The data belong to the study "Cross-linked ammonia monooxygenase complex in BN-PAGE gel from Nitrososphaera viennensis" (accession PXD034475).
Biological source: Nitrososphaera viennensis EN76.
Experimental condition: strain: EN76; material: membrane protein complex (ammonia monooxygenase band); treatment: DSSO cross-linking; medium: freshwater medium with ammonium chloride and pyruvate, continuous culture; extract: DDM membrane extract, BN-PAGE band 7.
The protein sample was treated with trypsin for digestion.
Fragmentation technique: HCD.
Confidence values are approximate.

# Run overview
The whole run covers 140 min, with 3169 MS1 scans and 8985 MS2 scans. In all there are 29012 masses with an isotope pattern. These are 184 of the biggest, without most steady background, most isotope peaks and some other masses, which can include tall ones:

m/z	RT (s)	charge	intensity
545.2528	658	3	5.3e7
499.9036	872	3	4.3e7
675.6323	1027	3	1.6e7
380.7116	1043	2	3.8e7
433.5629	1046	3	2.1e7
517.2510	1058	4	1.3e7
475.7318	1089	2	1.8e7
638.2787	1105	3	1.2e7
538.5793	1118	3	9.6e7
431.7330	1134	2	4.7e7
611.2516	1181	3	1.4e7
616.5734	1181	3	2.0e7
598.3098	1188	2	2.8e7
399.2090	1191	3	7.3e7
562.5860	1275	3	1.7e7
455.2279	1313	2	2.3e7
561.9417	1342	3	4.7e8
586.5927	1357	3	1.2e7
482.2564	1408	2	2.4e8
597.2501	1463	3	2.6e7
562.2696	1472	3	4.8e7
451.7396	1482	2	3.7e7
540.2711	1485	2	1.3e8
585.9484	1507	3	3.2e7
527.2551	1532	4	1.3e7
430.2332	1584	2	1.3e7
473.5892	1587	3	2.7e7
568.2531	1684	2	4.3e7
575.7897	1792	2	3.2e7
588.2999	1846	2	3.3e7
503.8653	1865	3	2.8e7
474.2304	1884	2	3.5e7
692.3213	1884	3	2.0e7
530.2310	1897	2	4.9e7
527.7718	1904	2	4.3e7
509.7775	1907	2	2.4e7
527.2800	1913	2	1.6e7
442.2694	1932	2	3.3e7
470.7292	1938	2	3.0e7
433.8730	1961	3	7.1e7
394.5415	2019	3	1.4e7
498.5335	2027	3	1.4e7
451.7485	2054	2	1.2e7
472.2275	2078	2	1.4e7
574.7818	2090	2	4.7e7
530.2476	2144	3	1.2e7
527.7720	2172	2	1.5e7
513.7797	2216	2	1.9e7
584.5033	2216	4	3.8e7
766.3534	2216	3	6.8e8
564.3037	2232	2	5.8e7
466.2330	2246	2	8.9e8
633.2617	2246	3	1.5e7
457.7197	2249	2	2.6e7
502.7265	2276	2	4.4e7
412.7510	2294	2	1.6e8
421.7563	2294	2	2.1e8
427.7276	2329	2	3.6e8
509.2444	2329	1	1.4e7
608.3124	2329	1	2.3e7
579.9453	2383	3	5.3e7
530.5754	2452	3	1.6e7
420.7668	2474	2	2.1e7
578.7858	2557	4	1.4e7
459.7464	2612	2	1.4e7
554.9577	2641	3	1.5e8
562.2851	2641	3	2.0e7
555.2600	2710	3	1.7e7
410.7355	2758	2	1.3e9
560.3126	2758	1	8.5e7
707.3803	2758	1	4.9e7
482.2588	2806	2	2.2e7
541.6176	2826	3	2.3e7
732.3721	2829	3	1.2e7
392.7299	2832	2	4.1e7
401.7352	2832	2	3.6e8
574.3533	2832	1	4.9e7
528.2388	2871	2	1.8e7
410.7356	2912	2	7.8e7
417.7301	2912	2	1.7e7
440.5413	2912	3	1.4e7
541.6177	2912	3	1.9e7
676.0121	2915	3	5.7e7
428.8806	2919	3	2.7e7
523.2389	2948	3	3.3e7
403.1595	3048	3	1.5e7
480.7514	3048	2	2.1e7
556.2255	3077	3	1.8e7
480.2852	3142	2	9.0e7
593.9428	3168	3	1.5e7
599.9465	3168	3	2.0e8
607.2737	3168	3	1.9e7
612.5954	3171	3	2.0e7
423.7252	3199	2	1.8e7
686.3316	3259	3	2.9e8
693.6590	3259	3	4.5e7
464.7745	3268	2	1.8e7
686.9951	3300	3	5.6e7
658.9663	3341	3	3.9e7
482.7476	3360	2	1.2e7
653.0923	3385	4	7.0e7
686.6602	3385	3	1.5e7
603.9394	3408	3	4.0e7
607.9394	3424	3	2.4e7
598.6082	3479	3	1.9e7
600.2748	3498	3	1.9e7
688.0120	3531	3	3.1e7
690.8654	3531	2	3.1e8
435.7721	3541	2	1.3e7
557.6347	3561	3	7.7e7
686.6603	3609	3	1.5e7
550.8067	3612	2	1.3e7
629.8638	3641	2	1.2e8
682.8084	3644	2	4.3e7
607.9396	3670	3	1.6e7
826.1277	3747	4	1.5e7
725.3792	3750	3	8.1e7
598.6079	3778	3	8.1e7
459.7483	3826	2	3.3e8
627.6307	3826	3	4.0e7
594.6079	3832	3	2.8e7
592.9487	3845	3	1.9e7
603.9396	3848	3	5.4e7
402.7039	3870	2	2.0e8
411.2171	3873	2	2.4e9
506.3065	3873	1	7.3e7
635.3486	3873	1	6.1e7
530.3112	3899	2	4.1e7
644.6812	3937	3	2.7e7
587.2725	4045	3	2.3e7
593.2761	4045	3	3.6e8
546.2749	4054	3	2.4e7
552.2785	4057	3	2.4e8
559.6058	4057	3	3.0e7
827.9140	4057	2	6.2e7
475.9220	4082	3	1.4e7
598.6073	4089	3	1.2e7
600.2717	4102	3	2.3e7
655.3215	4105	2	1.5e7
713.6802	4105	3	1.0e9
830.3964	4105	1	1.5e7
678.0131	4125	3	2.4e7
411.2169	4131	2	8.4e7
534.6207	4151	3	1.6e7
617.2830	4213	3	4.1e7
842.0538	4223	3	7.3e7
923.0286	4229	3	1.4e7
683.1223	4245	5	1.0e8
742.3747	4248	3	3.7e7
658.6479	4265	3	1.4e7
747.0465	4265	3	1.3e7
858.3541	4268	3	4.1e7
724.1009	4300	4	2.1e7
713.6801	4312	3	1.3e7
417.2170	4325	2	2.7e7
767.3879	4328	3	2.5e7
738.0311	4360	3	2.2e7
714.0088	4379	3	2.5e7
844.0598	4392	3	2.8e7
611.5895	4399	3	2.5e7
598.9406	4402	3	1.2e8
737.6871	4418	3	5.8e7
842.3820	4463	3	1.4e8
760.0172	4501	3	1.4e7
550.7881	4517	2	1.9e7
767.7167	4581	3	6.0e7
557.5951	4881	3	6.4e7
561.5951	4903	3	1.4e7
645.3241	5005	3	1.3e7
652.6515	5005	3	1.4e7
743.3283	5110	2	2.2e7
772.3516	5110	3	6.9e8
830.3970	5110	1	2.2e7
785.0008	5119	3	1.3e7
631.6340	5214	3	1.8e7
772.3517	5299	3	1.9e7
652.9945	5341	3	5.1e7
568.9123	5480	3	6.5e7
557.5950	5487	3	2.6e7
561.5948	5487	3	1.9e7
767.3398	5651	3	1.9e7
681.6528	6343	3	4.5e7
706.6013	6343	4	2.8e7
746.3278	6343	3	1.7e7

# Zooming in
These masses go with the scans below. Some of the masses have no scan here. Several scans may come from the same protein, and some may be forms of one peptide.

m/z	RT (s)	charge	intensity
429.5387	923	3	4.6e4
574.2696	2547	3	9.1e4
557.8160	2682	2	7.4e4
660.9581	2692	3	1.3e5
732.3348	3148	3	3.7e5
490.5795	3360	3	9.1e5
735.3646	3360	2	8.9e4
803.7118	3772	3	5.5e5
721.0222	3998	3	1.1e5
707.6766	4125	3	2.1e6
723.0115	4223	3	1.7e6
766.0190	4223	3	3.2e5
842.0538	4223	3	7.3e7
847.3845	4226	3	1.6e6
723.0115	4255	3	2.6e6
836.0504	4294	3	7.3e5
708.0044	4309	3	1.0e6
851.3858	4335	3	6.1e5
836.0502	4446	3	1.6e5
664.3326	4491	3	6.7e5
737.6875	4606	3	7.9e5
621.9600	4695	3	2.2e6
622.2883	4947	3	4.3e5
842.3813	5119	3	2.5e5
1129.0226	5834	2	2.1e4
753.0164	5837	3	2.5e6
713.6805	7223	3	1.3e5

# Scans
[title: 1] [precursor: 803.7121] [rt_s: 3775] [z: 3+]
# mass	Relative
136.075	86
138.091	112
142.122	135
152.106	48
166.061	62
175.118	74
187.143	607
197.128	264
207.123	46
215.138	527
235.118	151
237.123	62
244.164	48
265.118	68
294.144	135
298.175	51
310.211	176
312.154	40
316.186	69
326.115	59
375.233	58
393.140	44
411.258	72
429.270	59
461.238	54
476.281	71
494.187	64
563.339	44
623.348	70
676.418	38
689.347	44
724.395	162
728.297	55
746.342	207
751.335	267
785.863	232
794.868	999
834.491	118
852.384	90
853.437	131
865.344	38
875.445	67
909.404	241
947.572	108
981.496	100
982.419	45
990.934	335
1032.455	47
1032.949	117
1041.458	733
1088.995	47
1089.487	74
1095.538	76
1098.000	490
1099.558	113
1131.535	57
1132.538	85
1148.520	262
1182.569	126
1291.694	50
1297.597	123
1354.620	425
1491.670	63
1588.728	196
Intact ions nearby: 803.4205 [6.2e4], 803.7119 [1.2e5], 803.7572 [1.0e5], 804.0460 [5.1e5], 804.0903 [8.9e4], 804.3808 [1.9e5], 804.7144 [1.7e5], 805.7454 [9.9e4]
Ions assigned: y1 +R (175.118), y3 +SI (375.233), y4 +T (476.281), y5 +F (623.348), y6 +T (724.395), y7 +E (853.437), y9 +GA (981.496), y10 +N (1095.538), y11 +S (1182.569), y12 +D (1297.597), y13 +G (1354.620), y14 +H (1491.670), y14^2+ (746.342), y15 +P (1588.728), y15^2+ (794.868), y16^2+ +D (852.384), y17^2+ +N (909.404), y18^2+ +Y (990.934), y19^2+ +T (1041.458), y20^2+ +I (1098.000), y21^2+ +T (1148.520), b2 +IT (215.138), b4 +IT (429.270), y15-H2O^2+ (785.863), y18-NH3^2+ (982.419), y19-H2O^2+ (1032.455), y19-NH3^2+ (1032.949), y20-H2O^2+ (1088.995), y20-NH3^2+ (1089.487), b2-H2O (197.128), b3-H2O (310.211), b4-H2O (411.258), b6-NH3 (689.347), a2 (187.143), int(PH-CO) (207.123), int(PH) (235.118), int(TY-CO) (237.123), int(TY) (265.118), int(TIT-H2O) (298.175), int(TIT) (316.186), int(YND) (393.140), int(TYND) (494.187), imm Y (136.075)
Likeliest peptide: ITITYNDPHGDSNGAETFTSIR
Conf.: almost certain

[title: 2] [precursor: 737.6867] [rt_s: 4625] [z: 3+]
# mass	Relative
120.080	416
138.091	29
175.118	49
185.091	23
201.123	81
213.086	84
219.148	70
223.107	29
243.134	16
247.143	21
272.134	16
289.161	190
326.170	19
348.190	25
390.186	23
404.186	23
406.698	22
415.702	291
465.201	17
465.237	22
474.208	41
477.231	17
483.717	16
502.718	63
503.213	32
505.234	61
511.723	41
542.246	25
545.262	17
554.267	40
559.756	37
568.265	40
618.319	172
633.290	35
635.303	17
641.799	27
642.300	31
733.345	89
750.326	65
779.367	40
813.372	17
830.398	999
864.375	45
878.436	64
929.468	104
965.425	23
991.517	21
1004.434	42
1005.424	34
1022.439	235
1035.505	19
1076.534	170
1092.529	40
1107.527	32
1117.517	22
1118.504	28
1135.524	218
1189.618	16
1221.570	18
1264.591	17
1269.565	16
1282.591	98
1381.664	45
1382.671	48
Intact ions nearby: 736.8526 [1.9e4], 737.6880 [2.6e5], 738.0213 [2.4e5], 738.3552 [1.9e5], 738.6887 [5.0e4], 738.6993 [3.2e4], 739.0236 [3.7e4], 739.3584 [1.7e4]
Ions assigned: -
Likeliest peptide: no peptide assigned

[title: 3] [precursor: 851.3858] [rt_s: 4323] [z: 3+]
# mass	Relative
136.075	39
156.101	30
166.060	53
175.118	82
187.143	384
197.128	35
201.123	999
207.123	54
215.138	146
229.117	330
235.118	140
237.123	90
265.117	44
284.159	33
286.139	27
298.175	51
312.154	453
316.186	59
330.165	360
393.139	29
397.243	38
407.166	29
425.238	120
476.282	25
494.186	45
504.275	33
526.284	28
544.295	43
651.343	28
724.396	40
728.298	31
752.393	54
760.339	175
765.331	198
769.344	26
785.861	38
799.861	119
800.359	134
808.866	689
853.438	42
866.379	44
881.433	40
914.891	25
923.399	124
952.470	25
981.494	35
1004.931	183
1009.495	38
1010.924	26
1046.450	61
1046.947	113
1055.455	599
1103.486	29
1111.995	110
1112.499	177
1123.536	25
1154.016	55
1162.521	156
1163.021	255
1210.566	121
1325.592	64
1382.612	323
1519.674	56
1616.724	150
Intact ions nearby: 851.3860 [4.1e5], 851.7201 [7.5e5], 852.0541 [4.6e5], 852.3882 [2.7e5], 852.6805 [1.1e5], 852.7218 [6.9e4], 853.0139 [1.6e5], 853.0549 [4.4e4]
Against scan 1, this peptide measures about 143.02 Da heavier. Recurring here: scan 1's y1. Moved by the same mass, divided by the ion's charge: that scan's y11 to 1325.592 (y12 here), y15^2+ to 866.379 (y16^2+ here).
Ions assigned: y1 +R (175.118), y4 +TS(fo)I (504.275), y5 +F (651.343), y6 +T (752.393), y7 +E (881.433), y8 +A (952.470), y9 +G (1009.495), y10 +N (1123.536), y11 +S (1210.566), y12 +D (1325.592), y13 +G (1382.612), y14 +H (1519.674), y14^2+ (760.339), y15 +P (1616.724), y15^2+ (808.866), y16^2+ +D (866.379), y17^2+ +N (923.399), y18^2+ +Y (1004.931), y19^2+ +T (1055.455), y20^2+ +I (1111.995), y21^2+ +T (1162.521), b2 +DI (229.117), b3 +T (330.165), b5 +IT (544.295), y15-H2O^2+ (799.861), y15-NH3^2+ (800.359), y17-NH3^2+ (914.891), y19-H2O^2+ (1046.450), y19-NH3^2+ (1046.947), y20-NH3^2+ (1103.486), y21-NH3^2+ (1154.016), b3-H2O (312.154), b4-H2O (425.238), b5-H2O (526.284), a2 (201.123), int(IT-CO) (187.143), int(IT-H2O) (197.128), int(PH-CO) (207.123), int(IT) (215.138), int(PH) (235.118), int(TY-CO) (237.123), int(TY) (265.117), int(TIT-H2O) (298.175), int(TIT) (316.186), int(YND) (393.139), int(DPHG) (407.166), int(TYND) (494.186), imm Y (136.075), y20^2+ M+1 (1112.499), y21^2+ M+1 (1163.021)
Likeliest peptide: DITITYNDPHGDSNGAETFTS(fo)IR
Conf.: about even
Could also be: DITITYNDPHGDSNGAETFT(fo)SIR - less likely
These differ only in where the modification sits.

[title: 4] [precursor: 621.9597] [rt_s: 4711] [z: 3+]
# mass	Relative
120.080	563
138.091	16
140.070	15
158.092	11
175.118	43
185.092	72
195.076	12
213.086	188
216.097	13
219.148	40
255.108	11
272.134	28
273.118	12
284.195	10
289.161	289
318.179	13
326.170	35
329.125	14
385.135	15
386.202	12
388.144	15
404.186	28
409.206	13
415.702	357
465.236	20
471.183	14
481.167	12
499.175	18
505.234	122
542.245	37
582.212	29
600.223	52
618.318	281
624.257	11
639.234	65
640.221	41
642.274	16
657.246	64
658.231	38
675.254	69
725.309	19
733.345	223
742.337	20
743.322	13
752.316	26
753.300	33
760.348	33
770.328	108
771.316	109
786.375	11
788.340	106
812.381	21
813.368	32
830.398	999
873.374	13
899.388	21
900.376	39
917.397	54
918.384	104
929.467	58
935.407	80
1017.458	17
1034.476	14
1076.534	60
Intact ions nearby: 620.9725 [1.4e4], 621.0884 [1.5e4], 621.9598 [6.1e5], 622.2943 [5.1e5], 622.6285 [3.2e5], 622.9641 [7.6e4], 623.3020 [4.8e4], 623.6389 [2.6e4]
Ions assigned: y1 +R (175.118), y2 +N (289.161), y3 +D (404.186), y4 +T (505.234), y5 +I (618.318), y6 +D (733.345), y7 +P (830.398), y7^2+ (415.702), y8 +V (929.467), y8^2+ (465.236), y9 +F (1076.534), b7 (675.254), b8 +I (788.340), b9 +F (935.407), b10 +V (1034.476), y1-NH3 (158.092), y2-NH3 (272.134), y7-H2O (812.381), y7-NH3 (813.368), b2-H2O (213.086), b4-H2O (385.135), b5-H2O (499.175), b6-H2O (600.223), b7-H2O (657.246), b7-NH3 (658.231), b8-H2O (770.328), b8-NH3 (771.316), b9-H2O (917.397), b9-NH3 (918.384), a8 (760.348), int(NT) (216.097), int(NTG-H2O) (255.108), int(NTG) (273.118), int(GIF) (318.179), int(PDI) (326.170), int(NTGI) (386.202), int(TGDN) (388.144), int(PDITD) (542.245), imm F (120.080)
Likeliest peptide: ETGDNTGIFVPDITDNR
Conf.: almost certain

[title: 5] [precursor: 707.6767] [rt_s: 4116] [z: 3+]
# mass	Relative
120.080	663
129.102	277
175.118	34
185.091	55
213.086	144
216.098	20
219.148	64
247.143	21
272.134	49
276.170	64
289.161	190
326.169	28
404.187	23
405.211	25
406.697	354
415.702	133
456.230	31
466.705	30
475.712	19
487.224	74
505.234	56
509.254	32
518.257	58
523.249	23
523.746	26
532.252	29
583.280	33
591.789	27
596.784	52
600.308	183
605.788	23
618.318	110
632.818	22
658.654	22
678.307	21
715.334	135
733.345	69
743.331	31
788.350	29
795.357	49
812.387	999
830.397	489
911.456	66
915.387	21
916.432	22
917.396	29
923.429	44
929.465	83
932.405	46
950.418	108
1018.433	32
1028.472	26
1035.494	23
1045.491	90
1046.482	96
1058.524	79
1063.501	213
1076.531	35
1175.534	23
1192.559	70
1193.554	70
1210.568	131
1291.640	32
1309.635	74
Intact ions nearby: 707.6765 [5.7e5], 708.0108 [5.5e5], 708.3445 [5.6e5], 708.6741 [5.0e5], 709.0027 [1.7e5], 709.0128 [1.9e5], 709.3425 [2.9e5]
Ions assigned: -
Likeliest peptide: no peptide assigned

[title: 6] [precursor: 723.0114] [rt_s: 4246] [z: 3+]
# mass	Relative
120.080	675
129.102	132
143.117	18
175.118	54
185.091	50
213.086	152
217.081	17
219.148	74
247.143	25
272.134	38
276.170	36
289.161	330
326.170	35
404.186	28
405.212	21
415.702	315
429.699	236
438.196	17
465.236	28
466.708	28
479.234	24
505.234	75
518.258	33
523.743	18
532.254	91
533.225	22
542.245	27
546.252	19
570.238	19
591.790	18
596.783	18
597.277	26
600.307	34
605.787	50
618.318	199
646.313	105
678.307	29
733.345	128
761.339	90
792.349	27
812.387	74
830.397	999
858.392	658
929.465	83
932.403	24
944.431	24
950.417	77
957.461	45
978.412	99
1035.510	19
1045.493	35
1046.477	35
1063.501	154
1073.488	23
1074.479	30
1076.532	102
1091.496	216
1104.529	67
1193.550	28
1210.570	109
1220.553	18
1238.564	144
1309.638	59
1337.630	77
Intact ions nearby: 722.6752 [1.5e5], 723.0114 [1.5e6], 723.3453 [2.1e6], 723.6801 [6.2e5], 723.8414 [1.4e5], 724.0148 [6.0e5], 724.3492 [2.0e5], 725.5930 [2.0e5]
Ions assigned: y1 +R (175.118), y2 +N (289.161), y3 +D (404.186), y4 +T (505.234), y5 +I (618.318), y6 +D (733.345), y7 +P (830.397), y7^2+ (415.702), y8 +V (929.465), y8^2+ (465.236), y9 +F (1076.532), b2 +FK (276.170), b3 +E (405.212), b6 +TGD (678.307), b7 +N (792.349), b9 +T(fo)G (978.412), b10 +I (1091.496), b10^2+ (546.252), b11 +F (1238.564), b12 +V (1337.630), y2-NH3 (272.134), y5-H2O (600.307), y7-H2O (812.387), b10-H2O (1073.488), b10-NH3 (1074.479), b11-H2O (1220.553), a9 (950.417), a10 (1063.501), a11 (1210.570), a12 (1309.638), int(PD-CO) (185.091), int(PD) (213.086), int(TD) (217.081), int(FV-CO) (219.148), int(FV) (247.143), int(PDI) (326.170), int(PDITD) (542.245), imm F (120.080)
Likeliest peptide: FKETGDNT(fo)GIFVPDITDNR
Conf.: less likely
Could also be: FKETGDNTGIFVPDIT(fo)DNR - less likely
These differ only in where the modification sits.

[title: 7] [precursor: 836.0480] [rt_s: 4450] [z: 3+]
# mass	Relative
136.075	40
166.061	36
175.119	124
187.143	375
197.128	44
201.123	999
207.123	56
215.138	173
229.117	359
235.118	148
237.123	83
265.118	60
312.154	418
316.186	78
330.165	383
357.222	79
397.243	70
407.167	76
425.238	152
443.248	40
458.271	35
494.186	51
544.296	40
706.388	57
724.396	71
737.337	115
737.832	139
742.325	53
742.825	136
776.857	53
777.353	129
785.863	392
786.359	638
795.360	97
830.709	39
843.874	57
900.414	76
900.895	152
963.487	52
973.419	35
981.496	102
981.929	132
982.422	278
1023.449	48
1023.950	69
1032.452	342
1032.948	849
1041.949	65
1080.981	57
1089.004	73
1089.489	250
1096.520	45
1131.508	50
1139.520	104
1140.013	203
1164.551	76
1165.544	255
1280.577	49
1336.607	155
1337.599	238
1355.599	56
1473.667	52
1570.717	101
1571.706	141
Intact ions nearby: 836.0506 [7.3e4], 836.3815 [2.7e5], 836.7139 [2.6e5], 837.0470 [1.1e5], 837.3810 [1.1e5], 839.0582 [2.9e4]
Ions assigned: -
Likeliest peptide: not identified

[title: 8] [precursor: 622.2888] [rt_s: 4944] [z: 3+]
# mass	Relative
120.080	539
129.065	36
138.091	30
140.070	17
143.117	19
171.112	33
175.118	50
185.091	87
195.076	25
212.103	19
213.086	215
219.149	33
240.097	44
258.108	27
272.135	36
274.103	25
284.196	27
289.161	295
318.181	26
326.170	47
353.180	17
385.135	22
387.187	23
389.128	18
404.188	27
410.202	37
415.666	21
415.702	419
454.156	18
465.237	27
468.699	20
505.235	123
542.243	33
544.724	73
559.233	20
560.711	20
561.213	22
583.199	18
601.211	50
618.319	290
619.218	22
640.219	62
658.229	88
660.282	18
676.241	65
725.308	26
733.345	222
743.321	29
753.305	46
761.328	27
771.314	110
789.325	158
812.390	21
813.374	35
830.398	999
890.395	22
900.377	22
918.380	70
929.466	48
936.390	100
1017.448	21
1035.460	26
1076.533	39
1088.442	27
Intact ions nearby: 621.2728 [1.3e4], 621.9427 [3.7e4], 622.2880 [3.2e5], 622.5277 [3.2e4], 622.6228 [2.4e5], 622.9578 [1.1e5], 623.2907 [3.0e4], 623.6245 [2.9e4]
Against scan 4, the neutral mass is about 0.99 Da heavier. Shared peaks include that scan's y4, y5, y6, y7, y7^2+, y8, y8^2+ and y9. Moved by the same mass: that scan's b7 to 676.241, b8 to 789.325, b9 to 936.390, b10 to 1035.460.
Ions assigned: y1 +R (175.118), y2 +N (289.161), y3 +D (404.188), y4 +T (505.235), y5 +I (618.319), y6 +D (733.345), y7 +P (830.398), y7^2+ (415.702), y8 +V (929.466), y8^2+ (465.237), y9 +F (1076.533), b6 (619.218), b7 +G (676.241), b8 +I (789.325), b9 +F (936.390), b10 +V (1035.460), y2-NH3 (272.135), y7-H2O (812.390), y7-NH3 (813.374), b2-H2O (213.086), b4-H2O (385.135), b6-H2O (601.211), b7-H2O (658.229), b8-H2O (771.314), b9-H2O (918.380), b10-H2O (1017.448), a8 (761.328), int(GI-CO) (143.117), int(GI) (171.112), int(TGD) (274.103), int(GIF) (318.181), int(PDI) (326.170), int(N(deam)TGI) (387.187), int(TGDN(deam)) (389.128), int(PDITD) (542.243), imm F (120.080)
Likeliest peptide: ETGDN(deam)TGIFVPDITDNR
Conf.: highly likely

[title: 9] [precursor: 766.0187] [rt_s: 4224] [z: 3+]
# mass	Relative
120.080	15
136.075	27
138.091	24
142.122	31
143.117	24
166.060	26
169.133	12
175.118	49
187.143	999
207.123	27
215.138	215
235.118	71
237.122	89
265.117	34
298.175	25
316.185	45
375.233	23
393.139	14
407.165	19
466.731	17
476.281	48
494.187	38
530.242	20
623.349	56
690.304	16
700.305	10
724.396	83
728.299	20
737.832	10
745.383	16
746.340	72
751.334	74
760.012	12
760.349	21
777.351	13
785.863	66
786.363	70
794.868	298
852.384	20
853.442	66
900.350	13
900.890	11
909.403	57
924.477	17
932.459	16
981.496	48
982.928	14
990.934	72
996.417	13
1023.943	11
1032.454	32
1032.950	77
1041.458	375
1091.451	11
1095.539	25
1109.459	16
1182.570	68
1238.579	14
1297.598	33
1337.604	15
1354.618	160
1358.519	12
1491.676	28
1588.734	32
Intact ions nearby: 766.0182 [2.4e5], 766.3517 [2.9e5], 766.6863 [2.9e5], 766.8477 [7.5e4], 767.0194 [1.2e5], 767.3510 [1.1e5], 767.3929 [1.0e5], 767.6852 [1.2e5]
Relative to scan 1, this peptide measures about 113.08 Da lighter. The peaks in common include scan 1's y14, y14^2+, y15, y15^2+, y16^2+, y17^2+, y18^2+ and y19^2+. Shifted by that mass: scan 1's b4 to 316.185 (b3 here).
Ions assigned: y1 +R (175.118), y3 +SI (375.233), y4 +T (476.281), y5 +F (623.349), y6 +T (724.396), y7 +E (853.442), y8 +A (924.477), y9 +G (981.496), y10 +N (1095.539), y11 +S (1182.570), y12 +D (1297.598), y13 +G (1354.618), y14 +H (1491.676), y14^2+ (746.340), y15 +P (1588.734), y15^2+ (794.868), y16^2+ +D (852.384), y17^2+ +N (909.403), y18^2+ +Y (990.934), y19^2+ +T (1041.458), b2 +TI (215.138), b3 +T (316.185), y14-NH3^2+ (737.832), y15-H2O^2+ (785.863), y17-NH3^2+ (900.890), y19-H2O^2+ (1032.454), y19-NH3^2+ (1032.950), b3-H2O (298.175), b6-H2O (690.304), b19-NH3^2+ (996.417), a2 (187.143), parent-H2O^3+ (760.012), parent-NH3^3+ (760.349), int(PH-CO) (207.123), int(PH) (235.118), int(TY-CO) (237.122), int(TY) (265.117), int(YND) (393.139), int(DPHG) (407.165), int(TYND) (494.187), imm F (120.080), imm Y (136.075), y15-H2O^2+ M+1 (786.363)
Likeliest peptide: TITYNDPHGDSNGAETFTSIR
Conf.: almost certain

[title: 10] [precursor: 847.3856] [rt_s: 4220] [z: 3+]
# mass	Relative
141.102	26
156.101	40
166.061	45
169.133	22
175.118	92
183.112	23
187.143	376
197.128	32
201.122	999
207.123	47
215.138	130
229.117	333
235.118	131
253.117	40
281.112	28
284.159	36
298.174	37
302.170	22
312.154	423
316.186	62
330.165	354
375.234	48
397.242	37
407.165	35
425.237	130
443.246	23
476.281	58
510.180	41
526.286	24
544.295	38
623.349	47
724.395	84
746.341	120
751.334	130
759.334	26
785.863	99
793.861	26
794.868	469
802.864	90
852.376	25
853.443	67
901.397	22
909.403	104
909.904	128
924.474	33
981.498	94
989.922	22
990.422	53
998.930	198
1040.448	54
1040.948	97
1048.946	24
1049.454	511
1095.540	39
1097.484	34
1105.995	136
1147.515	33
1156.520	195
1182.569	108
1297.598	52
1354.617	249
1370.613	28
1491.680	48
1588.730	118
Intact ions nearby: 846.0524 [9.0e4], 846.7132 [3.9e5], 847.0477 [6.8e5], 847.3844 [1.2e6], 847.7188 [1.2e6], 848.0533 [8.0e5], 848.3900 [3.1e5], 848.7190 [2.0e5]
Ions assigned: -
Likeliest peptide: no reliable match

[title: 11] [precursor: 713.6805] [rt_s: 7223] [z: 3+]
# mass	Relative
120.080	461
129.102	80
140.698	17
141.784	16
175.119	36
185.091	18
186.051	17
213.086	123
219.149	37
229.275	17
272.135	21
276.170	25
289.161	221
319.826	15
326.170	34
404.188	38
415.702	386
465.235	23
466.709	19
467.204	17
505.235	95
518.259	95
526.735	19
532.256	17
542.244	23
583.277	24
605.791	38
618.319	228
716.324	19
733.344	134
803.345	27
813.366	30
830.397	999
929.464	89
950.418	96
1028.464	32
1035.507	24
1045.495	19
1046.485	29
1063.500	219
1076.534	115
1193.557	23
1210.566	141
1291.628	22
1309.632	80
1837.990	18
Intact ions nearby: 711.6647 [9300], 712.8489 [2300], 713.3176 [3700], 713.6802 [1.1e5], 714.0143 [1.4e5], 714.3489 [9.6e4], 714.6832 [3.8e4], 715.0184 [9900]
Compared with scan 4, this peptide measures about 275.16 Da heavier. The peaks in common include scan 4's y4, y5, y6, y7, y7^2+, y8, y8^2+ and y9. Shifted by that mass: that scan's b7 to 950.418 (b9 here), b8 to 1063.500 (b10 here), b9 to 1210.566 (b11 here), b10 to 1309.632 (b12 here).
Ions assigned: y1 +R (175.119), y2 +N (289.161), y3 +D (404.188), y4 +T (505.235), y5 +I (618.319), y6 +D (733.344), y7 +P (830.397), y7^2+ (415.702), y8 +V (929.464), y8^2+ (465.235), y9 +F (1076.534), b2 +FK (276.170), b9 (950.418), b10 +I (1063.500), b10^2+ (532.256), b11 +F (1210.566), b11^2+ (605.791), b12 +V (1309.632), y2-NH3 (272.135), y6-NH3 (716.324), y7-NH3 (813.366), b9-H2O^2+ (466.709), b9-NH3^2+ (467.204), b10-H2O (1045.495), b12-H2O (1291.628), a10 (1035.507), int(PD-CO) (185.091), int(PD) (213.086), int(PDI) (326.170), int(PDITD) (542.244), imm F (120.080)
Likeliest peptide: FKETGDNTGIFVPDITDNR
Conf.: highly likely

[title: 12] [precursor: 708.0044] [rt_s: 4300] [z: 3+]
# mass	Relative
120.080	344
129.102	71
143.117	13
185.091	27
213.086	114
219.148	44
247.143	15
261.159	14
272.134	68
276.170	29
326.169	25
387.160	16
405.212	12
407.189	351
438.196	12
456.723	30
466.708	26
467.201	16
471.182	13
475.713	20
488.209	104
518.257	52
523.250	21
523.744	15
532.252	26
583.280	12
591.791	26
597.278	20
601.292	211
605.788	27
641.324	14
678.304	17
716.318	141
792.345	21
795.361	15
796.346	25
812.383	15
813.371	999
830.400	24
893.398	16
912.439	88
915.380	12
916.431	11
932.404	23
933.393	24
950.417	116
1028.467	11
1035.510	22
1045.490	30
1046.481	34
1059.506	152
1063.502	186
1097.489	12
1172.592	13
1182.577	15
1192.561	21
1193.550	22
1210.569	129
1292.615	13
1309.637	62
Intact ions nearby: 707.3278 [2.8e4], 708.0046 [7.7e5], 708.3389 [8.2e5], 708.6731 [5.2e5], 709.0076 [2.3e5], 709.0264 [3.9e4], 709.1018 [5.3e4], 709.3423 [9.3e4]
Compared with scan 11, the neutral mass is about 17.03 Da lighter. The peaks in common include scan 11's b2, b9, b10, b10^2+, b11, b11^2+ and b12. Shifted by that mass: scan 11's y2 to 272.134, y3 to 387.160, y4 to 488.209, y5 to 601.292, y6 to 716.318.
Ions assigned: y2 +N(-nh3)R (272.134), y3 +D (387.160), y4 +T (488.209), y5 +I (601.292), y6 +D (716.318), y7 +P (813.371), y7^2+ (407.189), y8 +V (912.439), y8^2+ (456.723), y9 +F (1059.506), y10 +I (1172.592), b2 +FK (276.170), b3 +E (405.212), b6 +TGD (678.304), b7 +N (792.345), b8 +T (893.398), b9 +G (950.417), b9^2+ (475.713), b10 +I (1063.502), b10^2+ (532.252), b11 +F (1210.569), b11^2+ (605.788), b12 +V (1309.637), y4-NH3 (471.182), y5-H2O (583.280), y7-H2O (795.361), y7-NH3 (796.346), b8-H2O^2+ (438.196), b9-H2O (932.404), b9-NH3 (933.393), b9-H2O^2+ (466.708), b9-NH3^2+ (467.201), b10-H2O (1045.490), b10-NH3 (1046.481), b10-H2O^2+ (523.250), b10-NH3^2+ (523.744), b11-H2O (1192.561), b11-NH3 (1193.550), b11-NH3^2+ (597.278), b12-NH3 (1292.615), a10 (1035.510), a11 (1182.577), int(PD-CO) (185.091), int(PD) (213.086), int(FV-CO) (219.148), int(FV) (247.143), int(IF) (261.159), int(PDI) (326.169), imm F (120.080)
Likeliest peptide: FKETGDNTGIFVPDITDN(-nh3)R
Conf.: more likely than not

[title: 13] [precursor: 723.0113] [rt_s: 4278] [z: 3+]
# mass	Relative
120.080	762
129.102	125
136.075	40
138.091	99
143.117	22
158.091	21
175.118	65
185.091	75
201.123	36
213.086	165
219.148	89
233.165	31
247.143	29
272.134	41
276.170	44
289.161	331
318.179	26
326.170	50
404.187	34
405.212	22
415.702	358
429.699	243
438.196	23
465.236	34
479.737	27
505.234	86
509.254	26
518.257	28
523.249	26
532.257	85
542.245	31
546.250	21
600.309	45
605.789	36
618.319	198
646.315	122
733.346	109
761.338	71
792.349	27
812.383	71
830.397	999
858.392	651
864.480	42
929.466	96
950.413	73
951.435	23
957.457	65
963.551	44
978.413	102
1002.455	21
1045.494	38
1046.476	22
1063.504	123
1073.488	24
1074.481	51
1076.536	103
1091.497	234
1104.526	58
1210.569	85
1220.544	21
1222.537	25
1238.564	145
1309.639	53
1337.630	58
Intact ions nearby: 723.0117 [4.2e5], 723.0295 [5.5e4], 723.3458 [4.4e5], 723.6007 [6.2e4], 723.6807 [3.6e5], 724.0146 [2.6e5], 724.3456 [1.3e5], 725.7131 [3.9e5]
Ions assigned: -
Likeliest peptide: unknown

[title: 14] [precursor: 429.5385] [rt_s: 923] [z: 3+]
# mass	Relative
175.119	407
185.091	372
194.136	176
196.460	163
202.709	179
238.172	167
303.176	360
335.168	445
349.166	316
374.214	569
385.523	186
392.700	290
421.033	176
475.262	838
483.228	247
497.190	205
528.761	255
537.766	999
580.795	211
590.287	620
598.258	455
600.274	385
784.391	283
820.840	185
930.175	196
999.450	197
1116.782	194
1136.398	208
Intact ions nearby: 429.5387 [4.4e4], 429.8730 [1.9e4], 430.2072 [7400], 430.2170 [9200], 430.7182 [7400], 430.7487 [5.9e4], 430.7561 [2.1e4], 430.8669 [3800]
Ions assigned: y1 +R (175.119), y2 +Q (303.176), y3 +A (374.214), y4 +T (475.262), y5 +D (590.287), y9^2+ (537.766), b5 (598.258), b6^2+ +V (349.166), y9-H2O^2+ (528.761), a2 (185.091), int(PDRN) (483.228)
Likeliest peptide: DPDRNVDTAQR
Conf.: almost certain

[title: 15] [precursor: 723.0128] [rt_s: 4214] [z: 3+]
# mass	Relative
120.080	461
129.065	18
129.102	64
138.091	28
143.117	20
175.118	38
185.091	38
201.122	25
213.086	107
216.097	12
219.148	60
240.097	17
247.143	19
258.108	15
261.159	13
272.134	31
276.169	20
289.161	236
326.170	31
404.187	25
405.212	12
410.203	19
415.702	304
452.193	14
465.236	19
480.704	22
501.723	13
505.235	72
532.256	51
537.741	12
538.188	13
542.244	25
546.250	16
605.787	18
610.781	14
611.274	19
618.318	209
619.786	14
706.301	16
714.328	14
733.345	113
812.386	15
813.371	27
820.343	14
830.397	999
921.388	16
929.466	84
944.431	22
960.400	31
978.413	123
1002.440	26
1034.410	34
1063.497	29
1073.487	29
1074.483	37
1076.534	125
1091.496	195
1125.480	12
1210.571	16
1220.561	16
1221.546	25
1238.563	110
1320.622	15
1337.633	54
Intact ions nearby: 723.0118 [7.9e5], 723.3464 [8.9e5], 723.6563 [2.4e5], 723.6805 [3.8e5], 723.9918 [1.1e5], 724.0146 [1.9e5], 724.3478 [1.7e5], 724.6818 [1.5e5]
Compared with scan 11, this peptide measures about 28.00 Da heavier. The peaks in common include that scan's y4, y5, y6, y7, y7^2+, y8, y8^2+ and y9. Moved by the same mass, divided by the ion's charge: that scan's b9 to 978.413, b10 to 1091.496, b10^2+ to 546.250, b11 to 1238.563, b11^2+ to 619.786.
Ions assigned: y1 +R (175.118), y2 +N (289.161), y3 +D (404.187), y4 +T (505.235), y5 +I (618.318), y6 +D (733.345), y7 +P (830.397), y7^2+ (415.702), y8 +V (929.466), y8^2+ (465.236), y9 +F (1076.534), b2 +FK (276.169), b3 +E (405.212), b6 +T(fo)GD (706.301), b7 +N (820.343), b8 +T (921.388), b9 +G (978.413), b10 +I (1091.496), b10^2+ (546.250), b11 +F (1238.563), b11^2+ (619.786), b12 +V (1337.633), y2-NH3 (272.134), y7-H2O (812.386), y7-NH3 (813.371), b8-H2O^2+ (452.193), b9-H2O (960.400), b9-H2O^2+ (480.704), b10-H2O (1073.487), b10-NH3^2+ (537.741), b11-H2O (1220.561), b11-NH3 (1221.546), b11-H2O^2+ (610.781), b11-NH3^2+ (611.274), a10 (1063.497), a11 (1210.571), int(PD-CO) (185.091), int(PD) (213.086), int(NT) (216.097), int(FV-CO) (219.148), int(FV) (247.143), int(IF) (261.159), int(PDI) (326.170), int(PDITD) (542.244), imm F (120.080), b10-H2O M+1 (1074.483)
Likeliest peptide: FKET(fo)GDNTGIFVPDITDNR
Conf.: highly likely

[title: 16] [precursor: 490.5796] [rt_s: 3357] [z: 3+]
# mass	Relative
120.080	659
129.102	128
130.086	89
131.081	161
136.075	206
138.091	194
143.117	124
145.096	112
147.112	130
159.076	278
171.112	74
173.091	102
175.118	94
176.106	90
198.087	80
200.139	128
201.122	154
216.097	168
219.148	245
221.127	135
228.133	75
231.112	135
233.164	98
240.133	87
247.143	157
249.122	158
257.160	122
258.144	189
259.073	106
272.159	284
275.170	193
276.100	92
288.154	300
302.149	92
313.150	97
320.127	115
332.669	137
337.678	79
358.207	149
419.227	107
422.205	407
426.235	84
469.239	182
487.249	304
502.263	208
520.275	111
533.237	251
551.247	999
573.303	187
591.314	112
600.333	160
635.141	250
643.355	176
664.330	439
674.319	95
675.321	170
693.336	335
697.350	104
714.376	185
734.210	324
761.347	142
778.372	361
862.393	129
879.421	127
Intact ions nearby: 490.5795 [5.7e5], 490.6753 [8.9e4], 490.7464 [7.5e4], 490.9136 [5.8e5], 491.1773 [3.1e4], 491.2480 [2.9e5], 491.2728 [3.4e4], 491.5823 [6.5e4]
Ions assigned: y1 +K (147.112), y2 +Q (275.170), y2^2+ (138.091), y3 +M(ox) (422.205), y4 +E (551.247), y5 +I (664.330), y5^2+ (332.669), y6 +N (778.372), y7 +T (879.421), b2 +TG (159.076), b3 +I (272.159), b4 +F (419.227), b5 +T (520.275), b6 +A (591.314), y1-H2O (129.102), y1-NH3 (130.086), y2-H2O (257.160), y2-NH3 (258.144), y3-CH4SO (358.207), y4-CH4SO (487.249), y4-H2O (533.237), y5-CH4SO (600.333), y6-CH4SO (714.376), y6-NH3 (761.347), y7-NH3 (862.393), b5-H2O (502.263), b6-H2O (573.303), a2 (131.081), int(GI-CO) (143.117), int(TA-CO) (145.096), int(GI) (171.112), int(TA) (173.091), int(TN-H2O) (198.087), int(NI-CO) (200.139), int(TN) (216.097), int(FT-CO) (221.127), int(NI) (228.133), int(FT-H2O) (231.112), int(FT) (249.122), int(M(ox)Q) (276.100), imm F (120.080)
Likeliest peptide: TGIFTATNIEM(ox)QK
Conf.: almost certain

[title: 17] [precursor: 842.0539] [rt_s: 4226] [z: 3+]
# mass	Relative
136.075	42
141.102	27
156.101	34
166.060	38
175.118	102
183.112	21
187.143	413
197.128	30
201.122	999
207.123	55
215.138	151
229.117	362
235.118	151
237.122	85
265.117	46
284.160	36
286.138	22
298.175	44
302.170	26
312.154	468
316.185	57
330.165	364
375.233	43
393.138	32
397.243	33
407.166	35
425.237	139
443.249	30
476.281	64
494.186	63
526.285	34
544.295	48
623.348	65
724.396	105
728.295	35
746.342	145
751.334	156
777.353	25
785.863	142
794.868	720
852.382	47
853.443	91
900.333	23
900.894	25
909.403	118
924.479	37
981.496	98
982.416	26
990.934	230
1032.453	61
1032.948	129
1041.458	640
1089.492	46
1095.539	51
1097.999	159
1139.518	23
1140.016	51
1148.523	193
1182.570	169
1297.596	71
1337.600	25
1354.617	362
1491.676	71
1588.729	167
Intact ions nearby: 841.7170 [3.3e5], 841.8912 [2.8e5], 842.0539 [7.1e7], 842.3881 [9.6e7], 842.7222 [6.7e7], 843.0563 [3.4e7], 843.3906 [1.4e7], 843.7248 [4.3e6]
Relative to scan 1, this peptide measures about 115.03 Da heavier. Recurring here: scan 1's y15, y15^2+, y16^2+, y17^2+, y18^2+, y19^2+, y20^2+ and y21^2+. Shifted by that mass: scan 1's b2 to 330.165 (b3 here), b4 to 544.295 (b5 here).
Ions assigned: y1 +R (175.118), y3 +SI (375.233), y4 +T (476.281), y5 +F (623.348), y6 +T (724.396), y7 +E (853.443), y8 +A (924.479), y9 +G (981.496), y10 +N (1095.539), y11 +S (1182.570), y12 +D (1297.596), y13 +G (1354.617), y14 +H (1491.676), y14^2+ (746.342), y15 +P (1588.729), y15^2+ (794.868), y16^2+ +D (852.382), y17^2+ +N (909.403), y18^2+ +Y (990.934), y19^2+ +T (1041.458), y20^2+ +I (1097.999), y21^2+ +T (1148.523), b2 +DI (229.117), b3 +T (330.165), b4 +I (443.249), b5 +T (544.295), y13-NH3 (1337.600), y15-H2O^2+ (785.863), y18-NH3^2+ (982.416), y19-H2O^2+ (1032.453), y19-NH3^2+ (1032.948), y20-NH3^2+ (1089.492), y21-H2O^2+ (1139.518), y21-NH3^2+ (1140.016), b3-H2O (312.154), b4-H2O (425.237), b5-H2O (526.285), a2 (201.122), a3 (302.170), int(IT-CO) (187.143), int(IT-H2O) (197.128), int(PH-CO) (207.123), int(IT) (215.138), int(PH) (235.118), int(TY-CO) (237.122), int(TY) (265.117), int(TIT-H2O) (298.175), int(TIT) (316.185), int(YND) (393.138), int(DPHG) (407.166), int(TYND) (494.186), imm Y (136.075)
Likeliest peptide: DITITYNDPHGDSNGAETFTSIR
Conf.: almost certain

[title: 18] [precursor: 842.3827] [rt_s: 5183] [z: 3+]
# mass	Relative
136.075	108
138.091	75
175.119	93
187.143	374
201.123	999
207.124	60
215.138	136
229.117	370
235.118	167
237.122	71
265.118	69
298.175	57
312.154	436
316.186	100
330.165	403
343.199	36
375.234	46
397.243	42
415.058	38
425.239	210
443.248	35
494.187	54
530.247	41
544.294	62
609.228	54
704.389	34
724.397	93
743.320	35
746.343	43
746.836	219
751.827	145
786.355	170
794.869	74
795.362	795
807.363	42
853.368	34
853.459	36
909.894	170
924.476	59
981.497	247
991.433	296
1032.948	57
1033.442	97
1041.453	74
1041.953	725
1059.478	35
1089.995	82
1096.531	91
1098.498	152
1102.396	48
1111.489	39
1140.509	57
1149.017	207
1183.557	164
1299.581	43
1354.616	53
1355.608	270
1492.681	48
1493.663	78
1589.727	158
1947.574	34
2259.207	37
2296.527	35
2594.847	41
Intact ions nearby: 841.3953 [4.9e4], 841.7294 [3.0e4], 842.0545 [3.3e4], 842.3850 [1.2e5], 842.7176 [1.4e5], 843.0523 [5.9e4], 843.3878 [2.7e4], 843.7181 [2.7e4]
Compared with scan 17, the neutral mass is about 0.99 Da heavier. The peaks in common include scan 17's b3, b4, b5, y1, y3, y6, y8 and y9. Moved by the same mass, divided by the ion's charge: scan 17's y10 to 1096.531, y11 to 1183.557, y13 to 1355.608, y14^2+ to 746.836, y15 to 1589.727.
Ions assigned: y1 +R (175.119), y3 +SI (375.234), y6 +TFT (724.397), y8 +AE (924.476), y9 +G (981.497), y10 +N(deam) (1096.531), y11 +S (1183.557), y13 +GD (1355.608), y14^2+ +H (746.836), y15 +P (1589.727), y15^2+ (795.362), y17^2+ +ND (909.894), y18^2+ +Y (991.433), y19^2+ +T (1041.953), y20^2+ +I (1098.498), y21^2+ +T (1149.017), b2 +DI (229.117), b3 +T (330.165), b4 +I (443.248), b5 +T (544.294), y15-H2O^2+ (786.355), y19-H2O^2+ (1032.948), y19-NH3^2+ (1033.442), y21-NH3^2+ (1140.509), b3-H2O (312.154), b4-H2O (425.239), a2 (201.123), int(IT-CO) (187.143), int(PH-CO) (207.124), int(IT) (215.138), int(PH) (235.118), int(TY-CO) (237.122), int(TY) (265.118), int(TIT-H2O) (298.175), int(TIT) (316.186), int(TYND) (494.187), int(PHGDSN(deam)) (609.228), imm Y (136.075)
Likeliest peptide: DITITYNDPHGDSN(deam)GAETFTSIR
Conf.: almost certain

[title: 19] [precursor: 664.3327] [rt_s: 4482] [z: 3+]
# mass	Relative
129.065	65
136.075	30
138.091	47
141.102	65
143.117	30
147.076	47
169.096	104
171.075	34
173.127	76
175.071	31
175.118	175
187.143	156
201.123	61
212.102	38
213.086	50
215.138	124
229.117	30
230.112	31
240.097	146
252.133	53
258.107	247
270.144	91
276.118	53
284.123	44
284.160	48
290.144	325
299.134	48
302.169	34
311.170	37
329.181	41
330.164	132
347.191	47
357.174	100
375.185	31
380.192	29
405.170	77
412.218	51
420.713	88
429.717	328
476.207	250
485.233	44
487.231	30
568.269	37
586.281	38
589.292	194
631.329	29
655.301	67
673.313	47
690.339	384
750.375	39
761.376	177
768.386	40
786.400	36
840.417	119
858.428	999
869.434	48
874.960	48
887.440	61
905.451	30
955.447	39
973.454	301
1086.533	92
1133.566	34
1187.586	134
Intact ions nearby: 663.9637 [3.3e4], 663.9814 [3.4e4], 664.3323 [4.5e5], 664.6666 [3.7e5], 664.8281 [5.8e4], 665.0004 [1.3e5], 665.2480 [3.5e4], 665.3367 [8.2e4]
Ions assigned: y1 +R (175.118), y2 +D (290.144), y3 +D (405.170), y4 +A (476.207), y5 +I (589.292), y6 +T (690.339), y7 +A (761.376), y8 +P (858.428), y8^2+ (429.717), y9 +D (973.454), y9^2+ (487.231), y10 +L (1086.533), y11 +T (1187.586), b2 +SS (175.071), b3 +T (276.118), b4 +V (375.185), b10 (905.451), b12 +LD (1133.566), y8-H2O (840.417), y8-H2O^2+ (420.713), y9-H2O (955.447), b3-H2O (258.107), b4-H2O (357.174), b6-H2O (485.233), b7-H2O (586.281), b8-H2O (673.313), b9-H2O (786.400), b10-H2O (887.440), a2 (147.076), a4 (347.191), int(GA) (129.065), int(PA-CO) (141.102), int(PA) (169.096), int(TV-CO) (173.127), int(IT-CO) (187.143), int(TV) (201.123), int(GAT-H2O) (212.102), int(DP) (213.086), int(IT) (215.138), int(LD) (229.117), int(GAT) (230.112), int(PAT-H2O) (252.133), int(PAT) (270.144), int(DPA) (284.123), int(TSI-H2O) (284.160), int(TSI) (302.169), int(TVGA) (329.181), int(TLD) (330.164)
Likeliest peptide: SSTVGATSITLDPATIADDR
Conf.: almost certain

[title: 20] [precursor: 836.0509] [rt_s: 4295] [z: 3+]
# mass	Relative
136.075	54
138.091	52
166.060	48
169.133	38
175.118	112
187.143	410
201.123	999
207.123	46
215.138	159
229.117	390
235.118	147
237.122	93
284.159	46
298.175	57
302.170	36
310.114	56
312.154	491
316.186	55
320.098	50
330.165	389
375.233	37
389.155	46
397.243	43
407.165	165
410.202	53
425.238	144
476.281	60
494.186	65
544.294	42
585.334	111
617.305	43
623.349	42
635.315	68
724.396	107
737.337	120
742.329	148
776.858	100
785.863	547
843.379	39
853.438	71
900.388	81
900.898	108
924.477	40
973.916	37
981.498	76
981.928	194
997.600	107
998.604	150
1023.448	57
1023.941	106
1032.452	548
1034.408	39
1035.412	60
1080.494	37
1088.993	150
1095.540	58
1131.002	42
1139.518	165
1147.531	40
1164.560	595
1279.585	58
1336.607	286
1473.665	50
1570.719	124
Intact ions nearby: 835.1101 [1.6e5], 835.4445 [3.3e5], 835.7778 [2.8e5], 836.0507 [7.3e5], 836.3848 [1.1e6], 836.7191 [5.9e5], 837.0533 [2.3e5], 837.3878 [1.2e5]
Compared with scan 17, this peptide measures about 18.01 Da lighter. The peaks in common include scan 17's y3, y4, y5, y6, y7, y8, y9 and y10. Shifted by that mass, divided by the ion's charge: that scan's y11 to 1164.560, y12 to 1279.585, y13 to 1336.607, y14 to 1473.665, y14^2+ to 737.337.
Ions assigned: y1 +R (175.118), y3 +SI (375.233), y4 +T (476.281), y5 +F (623.349), y6 +T (724.396), y7 +E (853.438), y8 +A (924.477), y9 +G (981.498), y10 +N (1095.540), y11 +S(-h2o) (1164.560), y12 +D (1279.585), y13 +G (1336.607), y14 +H (1473.665), y14^2+ (737.337), y15 +P (1570.719), y15^2+ (785.863), y16^2+ +D (843.379), y18^2+ +YN (981.928), y19^2+ +T (1032.452), y20^2+ +I (1088.993), y21^2+ +T (1139.518), b2 +DI (229.117), b3 +T (330.165), b5 +IT (544.294), y11-NH3 (1147.531), y15-H2O^2+ (776.858), y19-H2O^2+ (1023.448), y19-NH3^2+ (1023.941), y21-NH3^2+ (1131.002), b3-H2O (312.154), b4-H2O (425.238), a2 (201.123), a3 (302.170), int(IT-CO) (187.143), int(PH-CO) (207.123), int(IT) (215.138), int(PH) (235.118), int(TIT-H2O) (298.175), int(HGD) (310.114), int(TIT) (316.186), int(DPHG) (407.165), int(TYND) (494.186), imm Y (136.075)
Likeliest peptide: DITITYNDPHGDS(-h2o)NGAETFTSIR
Conf.: highly likely

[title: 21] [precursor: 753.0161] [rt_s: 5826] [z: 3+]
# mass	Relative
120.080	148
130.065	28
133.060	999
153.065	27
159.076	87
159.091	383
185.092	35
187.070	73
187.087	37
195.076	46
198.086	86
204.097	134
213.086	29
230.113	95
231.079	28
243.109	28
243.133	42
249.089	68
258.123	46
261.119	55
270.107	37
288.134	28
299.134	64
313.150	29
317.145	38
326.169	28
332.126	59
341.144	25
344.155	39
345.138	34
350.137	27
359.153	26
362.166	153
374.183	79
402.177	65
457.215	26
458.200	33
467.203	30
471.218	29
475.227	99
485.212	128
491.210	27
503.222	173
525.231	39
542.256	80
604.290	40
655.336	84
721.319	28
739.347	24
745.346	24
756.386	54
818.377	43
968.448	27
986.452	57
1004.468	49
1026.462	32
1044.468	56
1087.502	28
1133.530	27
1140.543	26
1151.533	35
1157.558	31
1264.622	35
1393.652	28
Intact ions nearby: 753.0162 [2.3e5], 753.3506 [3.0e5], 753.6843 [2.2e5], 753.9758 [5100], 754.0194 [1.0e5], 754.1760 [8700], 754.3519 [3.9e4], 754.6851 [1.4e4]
Ions assigned: y1 +N (133.060), y2 +A (204.097), y3 +G (261.119), y4 +T (362.166), y5 +E (491.210), y6 +I (604.290), b4 (402.177), b5 +T (503.222), b11 (1044.468), b12 +I (1157.558), y2-NH3 (187.070), y3-H2O (243.109), y4-H2O (344.155), y4-NH3 (345.138), b3-H2O (198.086), b5-H2O (485.212), b11-H2O (1026.462), a4 (374.183), a5 (475.227), int(SA) (159.076), int(TGA) (230.113), int(TM(ox)-H2O) (231.079), int(IE) (243.133), int(TM(ox)) (249.089), int(AW) (258.123), int(WT) (288.134), int(TM(ox)T-H2O) (332.126), int(TM(ox)T) (350.137), int(ETGA) (359.153), int(PTTGN) (471.218), int(PTTGNA) (542.256), imm F (120.080), imm W (159.091)
Likeliest peptide: GSAWTPTTGNAITM(ox)TFIETGAN
Conf.: highly likely

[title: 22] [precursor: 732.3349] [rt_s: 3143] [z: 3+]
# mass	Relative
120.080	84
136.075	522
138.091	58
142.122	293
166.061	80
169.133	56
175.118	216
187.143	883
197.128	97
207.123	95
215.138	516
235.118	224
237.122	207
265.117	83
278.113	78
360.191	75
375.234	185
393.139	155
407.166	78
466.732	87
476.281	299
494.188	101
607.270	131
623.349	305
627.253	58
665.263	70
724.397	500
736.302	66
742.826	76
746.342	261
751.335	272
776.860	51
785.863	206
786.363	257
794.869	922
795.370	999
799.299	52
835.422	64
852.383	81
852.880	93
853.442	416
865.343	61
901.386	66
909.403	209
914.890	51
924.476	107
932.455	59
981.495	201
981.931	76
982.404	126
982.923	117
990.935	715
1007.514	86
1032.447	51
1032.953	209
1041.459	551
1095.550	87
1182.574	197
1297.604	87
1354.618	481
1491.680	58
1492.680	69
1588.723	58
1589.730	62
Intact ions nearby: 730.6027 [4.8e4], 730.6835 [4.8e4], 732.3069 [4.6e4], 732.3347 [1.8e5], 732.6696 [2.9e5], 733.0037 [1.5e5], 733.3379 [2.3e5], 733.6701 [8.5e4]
Relative to scan 9, the neutral mass is about 101.05 Da lighter. Shared peaks include scan 9's y14, y14^2+, y15, y15^2+, y16^2+, y17^2+, y18^2+ and y19^2+. Shifted by that mass: scan 9's b3 to 215.138 (b2 here).
Ions assigned: y1 +R (175.118), y3 +SI (375.234), y4 +T (476.281), y5 +F (623.349), y6 +T (724.397), y7 +E (853.442), y8 +A (924.476), y9 +G (981.495), y11 +SN (1182.574), y12 +D (1297.604), y13 +G (1354.618), y14 +H (1491.680), y14^2+ (746.342), y15 +P (1588.723), y15^2+ (794.869), y16^2+ +D (852.383), y17^2+ +N (909.403), y18^2+ +Y (990.935), y19^2+ +T (1041.459), b2 +IT (215.138), b5 +YND (607.270), b14^2+ (736.302), y7-H2O (835.422), y15-H2O^2+ (785.863), y15-NH3^2+ (786.363), y18-H2O^2+ (981.931), y19-H2O^2+ (1032.447), y19-NH3^2+ (1032.953), b2-H2O (197.128), b3-H2O (360.191), a2 (187.143), int(PH-CO) (207.123), int(PH) (235.118), int(TY-CO) (237.122), int(TY) (265.117), int(YN) (278.113), int(YND) (393.139), int(DPHG) (407.166), int(TYND) (494.188), imm F (120.080), imm Y (136.075), y15^2+ M+1 (795.370), y16^2+ M+1 (852.880), y14 M+1 (1492.680), y15 M+1 (1589.730)
Likeliest peptide: ITYNDPHGDSNGAETFTSIR
Conf.: almost certain

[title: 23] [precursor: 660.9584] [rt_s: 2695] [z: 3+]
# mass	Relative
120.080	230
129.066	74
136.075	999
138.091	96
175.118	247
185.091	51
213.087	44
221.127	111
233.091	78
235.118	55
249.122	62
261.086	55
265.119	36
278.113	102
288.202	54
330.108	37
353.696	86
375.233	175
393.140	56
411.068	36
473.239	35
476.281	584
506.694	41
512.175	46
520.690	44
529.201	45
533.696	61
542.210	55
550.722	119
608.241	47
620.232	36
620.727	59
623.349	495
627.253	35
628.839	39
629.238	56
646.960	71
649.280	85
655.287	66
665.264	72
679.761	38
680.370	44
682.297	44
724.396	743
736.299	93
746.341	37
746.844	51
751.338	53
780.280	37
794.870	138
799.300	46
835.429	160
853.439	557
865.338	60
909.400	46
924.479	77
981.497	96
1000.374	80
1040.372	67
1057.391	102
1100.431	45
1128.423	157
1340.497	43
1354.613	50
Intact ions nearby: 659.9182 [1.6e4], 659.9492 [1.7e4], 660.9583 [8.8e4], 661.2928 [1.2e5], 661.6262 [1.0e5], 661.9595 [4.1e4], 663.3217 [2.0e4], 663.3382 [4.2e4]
Against scan 22, this peptide measures about 214.13 Da lighter. The peaks in common include scan 22's y6, y7, y8, y9, y13, y14^2+, y15^2+ and y17^2+. Moved by the same mass, divided by the ion's charge: scan 22's b5 to 393.140 (b3 here), b14^2+ to 629.238 (b12^2+ here).
Ions assigned: y1 +R (175.118), y2 +I (288.202), y3 +S (375.233), y4 +T (476.281), y5 +F (623.349), y6 +T (724.396), y7 +E (853.439), y8 +A (924.479), y9 +G (981.497), y13 (1354.613), y14^2+ +H (746.341), y15^2+ +P (794.870), y17^2+ +ND (909.400), b2 +YN (278.113), b3 +D (393.140), b5 +PH (627.253), b7 +GD (799.300), b9 +SN (1000.374), b10 +G (1057.391), b10^2+ (529.201), b11 +A (1128.423), b12^2+ +E (629.238), b13^2+ +T (679.761), y6-H2O^2+ (353.696), y7-H2O (835.429), b2-NH3 (261.086), b10-NH3 (1040.372), b10-NH3^2+ (520.690), b12-H2O^2+ (620.232), b12-NH3^2+ (620.727), b13-H2O (1340.497), a11 (1100.431), parent-NH3^3+ (655.287), int(GA) (129.066), int(DP-CO) (185.091), int(DP) (213.087), int(TF-CO) (221.127), int(PH) (235.118), int(TF) (249.122), int(PHGDSN) (608.241), imm F (120.080), imm Y (136.075), y14^2+ M+1 (746.844)
Likeliest peptide: YNDPHGDSNGAETFTSIR
Conf.: almost certain

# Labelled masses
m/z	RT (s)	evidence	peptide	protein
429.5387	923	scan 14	DPDRNVDTAQR	Uncharacterized protein (A0A060HS03)
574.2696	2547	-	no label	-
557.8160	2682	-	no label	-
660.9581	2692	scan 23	YNDPHGDSNGAETFTSIR	Uncharacterized protein (A0A060HS03)
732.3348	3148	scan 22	ITYNDPHGDSNGAETFTSIR	Uncharacterized protein (A0A060HS03)
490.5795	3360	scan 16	TGIFTATNIEM(ox)QK	Uncharacterized protein (A0A060HS03)
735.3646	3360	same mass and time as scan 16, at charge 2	TGIFTATNIEM(ox)QK	Uncharacterized protein (A0A060HS03)
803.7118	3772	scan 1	ITITYNDPHGDSNGAETFTSIR	Uncharacterized protein (A0A060HS03)
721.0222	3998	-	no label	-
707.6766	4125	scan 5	no label	-
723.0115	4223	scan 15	FKET(fo)GDNTGIFVPDITDNR	Uncharacterized protein (A0A060HS03)
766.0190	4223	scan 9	TITYNDPHGDSNGAETFTSIR	Uncharacterized protein (A0A060HS03)
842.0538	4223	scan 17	DITITYNDPHGDSNGAETFTSIR	Uncharacterized protein (A0A060HS03)
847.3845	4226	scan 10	no label	-
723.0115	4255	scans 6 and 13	FKETGDNT(fo)GIFVPDITDNR (only a guess)	Uncharacterized protein (A0A060HS03), if the peptide is right
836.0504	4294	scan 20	DITITYNDPHGDS(-h2o)NGAETFTSIR	Uncharacterized protein (A0A060HS03)
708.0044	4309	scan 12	FKETGDNTGIFVPDITDN(-nh3)R (uncertain)	Uncharacterized protein (A0A060HS03), if the peptide is right
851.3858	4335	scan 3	DITITYNDPHGDSNGAETFTS(fo)IR (site uncertain)	Uncharacterized protein (A0A060HS03)
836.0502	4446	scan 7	no label	-
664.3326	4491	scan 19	SSTVGATSITLDPATIADDR	Uncharacterized protein (A0A060HS03)
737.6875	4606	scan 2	no label	-
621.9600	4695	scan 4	ETGDNTGIFVPDITDNR	Uncharacterized protein (A0A060HS03)
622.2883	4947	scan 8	ETGDN(deam)TGIFVPDITDNR	Uncharacterized protein (A0A060HS03)
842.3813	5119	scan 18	DITITYNDPHGDSN(deam)GAETFTSIR	Uncharacterized protein (A0A060HS03)
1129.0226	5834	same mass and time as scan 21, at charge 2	GSAWTPTTGNAITM(ox)TFIETGAN	Uncharacterized protein (A0A060HS03)
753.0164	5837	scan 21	GSAWTPTTGNAITM(ox)TFIETGAN	Uncharacterized protein (A0A060HS03)
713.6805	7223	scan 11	FKETGDNTGIFVPDITDNR	Uncharacterized protein (A0A060HS03)

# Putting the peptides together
- Scans 1, 3, 4, 8, 9, 11, 14, 15, 16, 17, 18, 19, 20, 21, 22 and 23: 11 peptides of Uncharacterized protein (NVIE_016740, A0A060HS03). These scans cover residues 351-361, 385-403, 411-453 and 523-557 of its 1202 residues. Scans 6 and 12 may belong here too.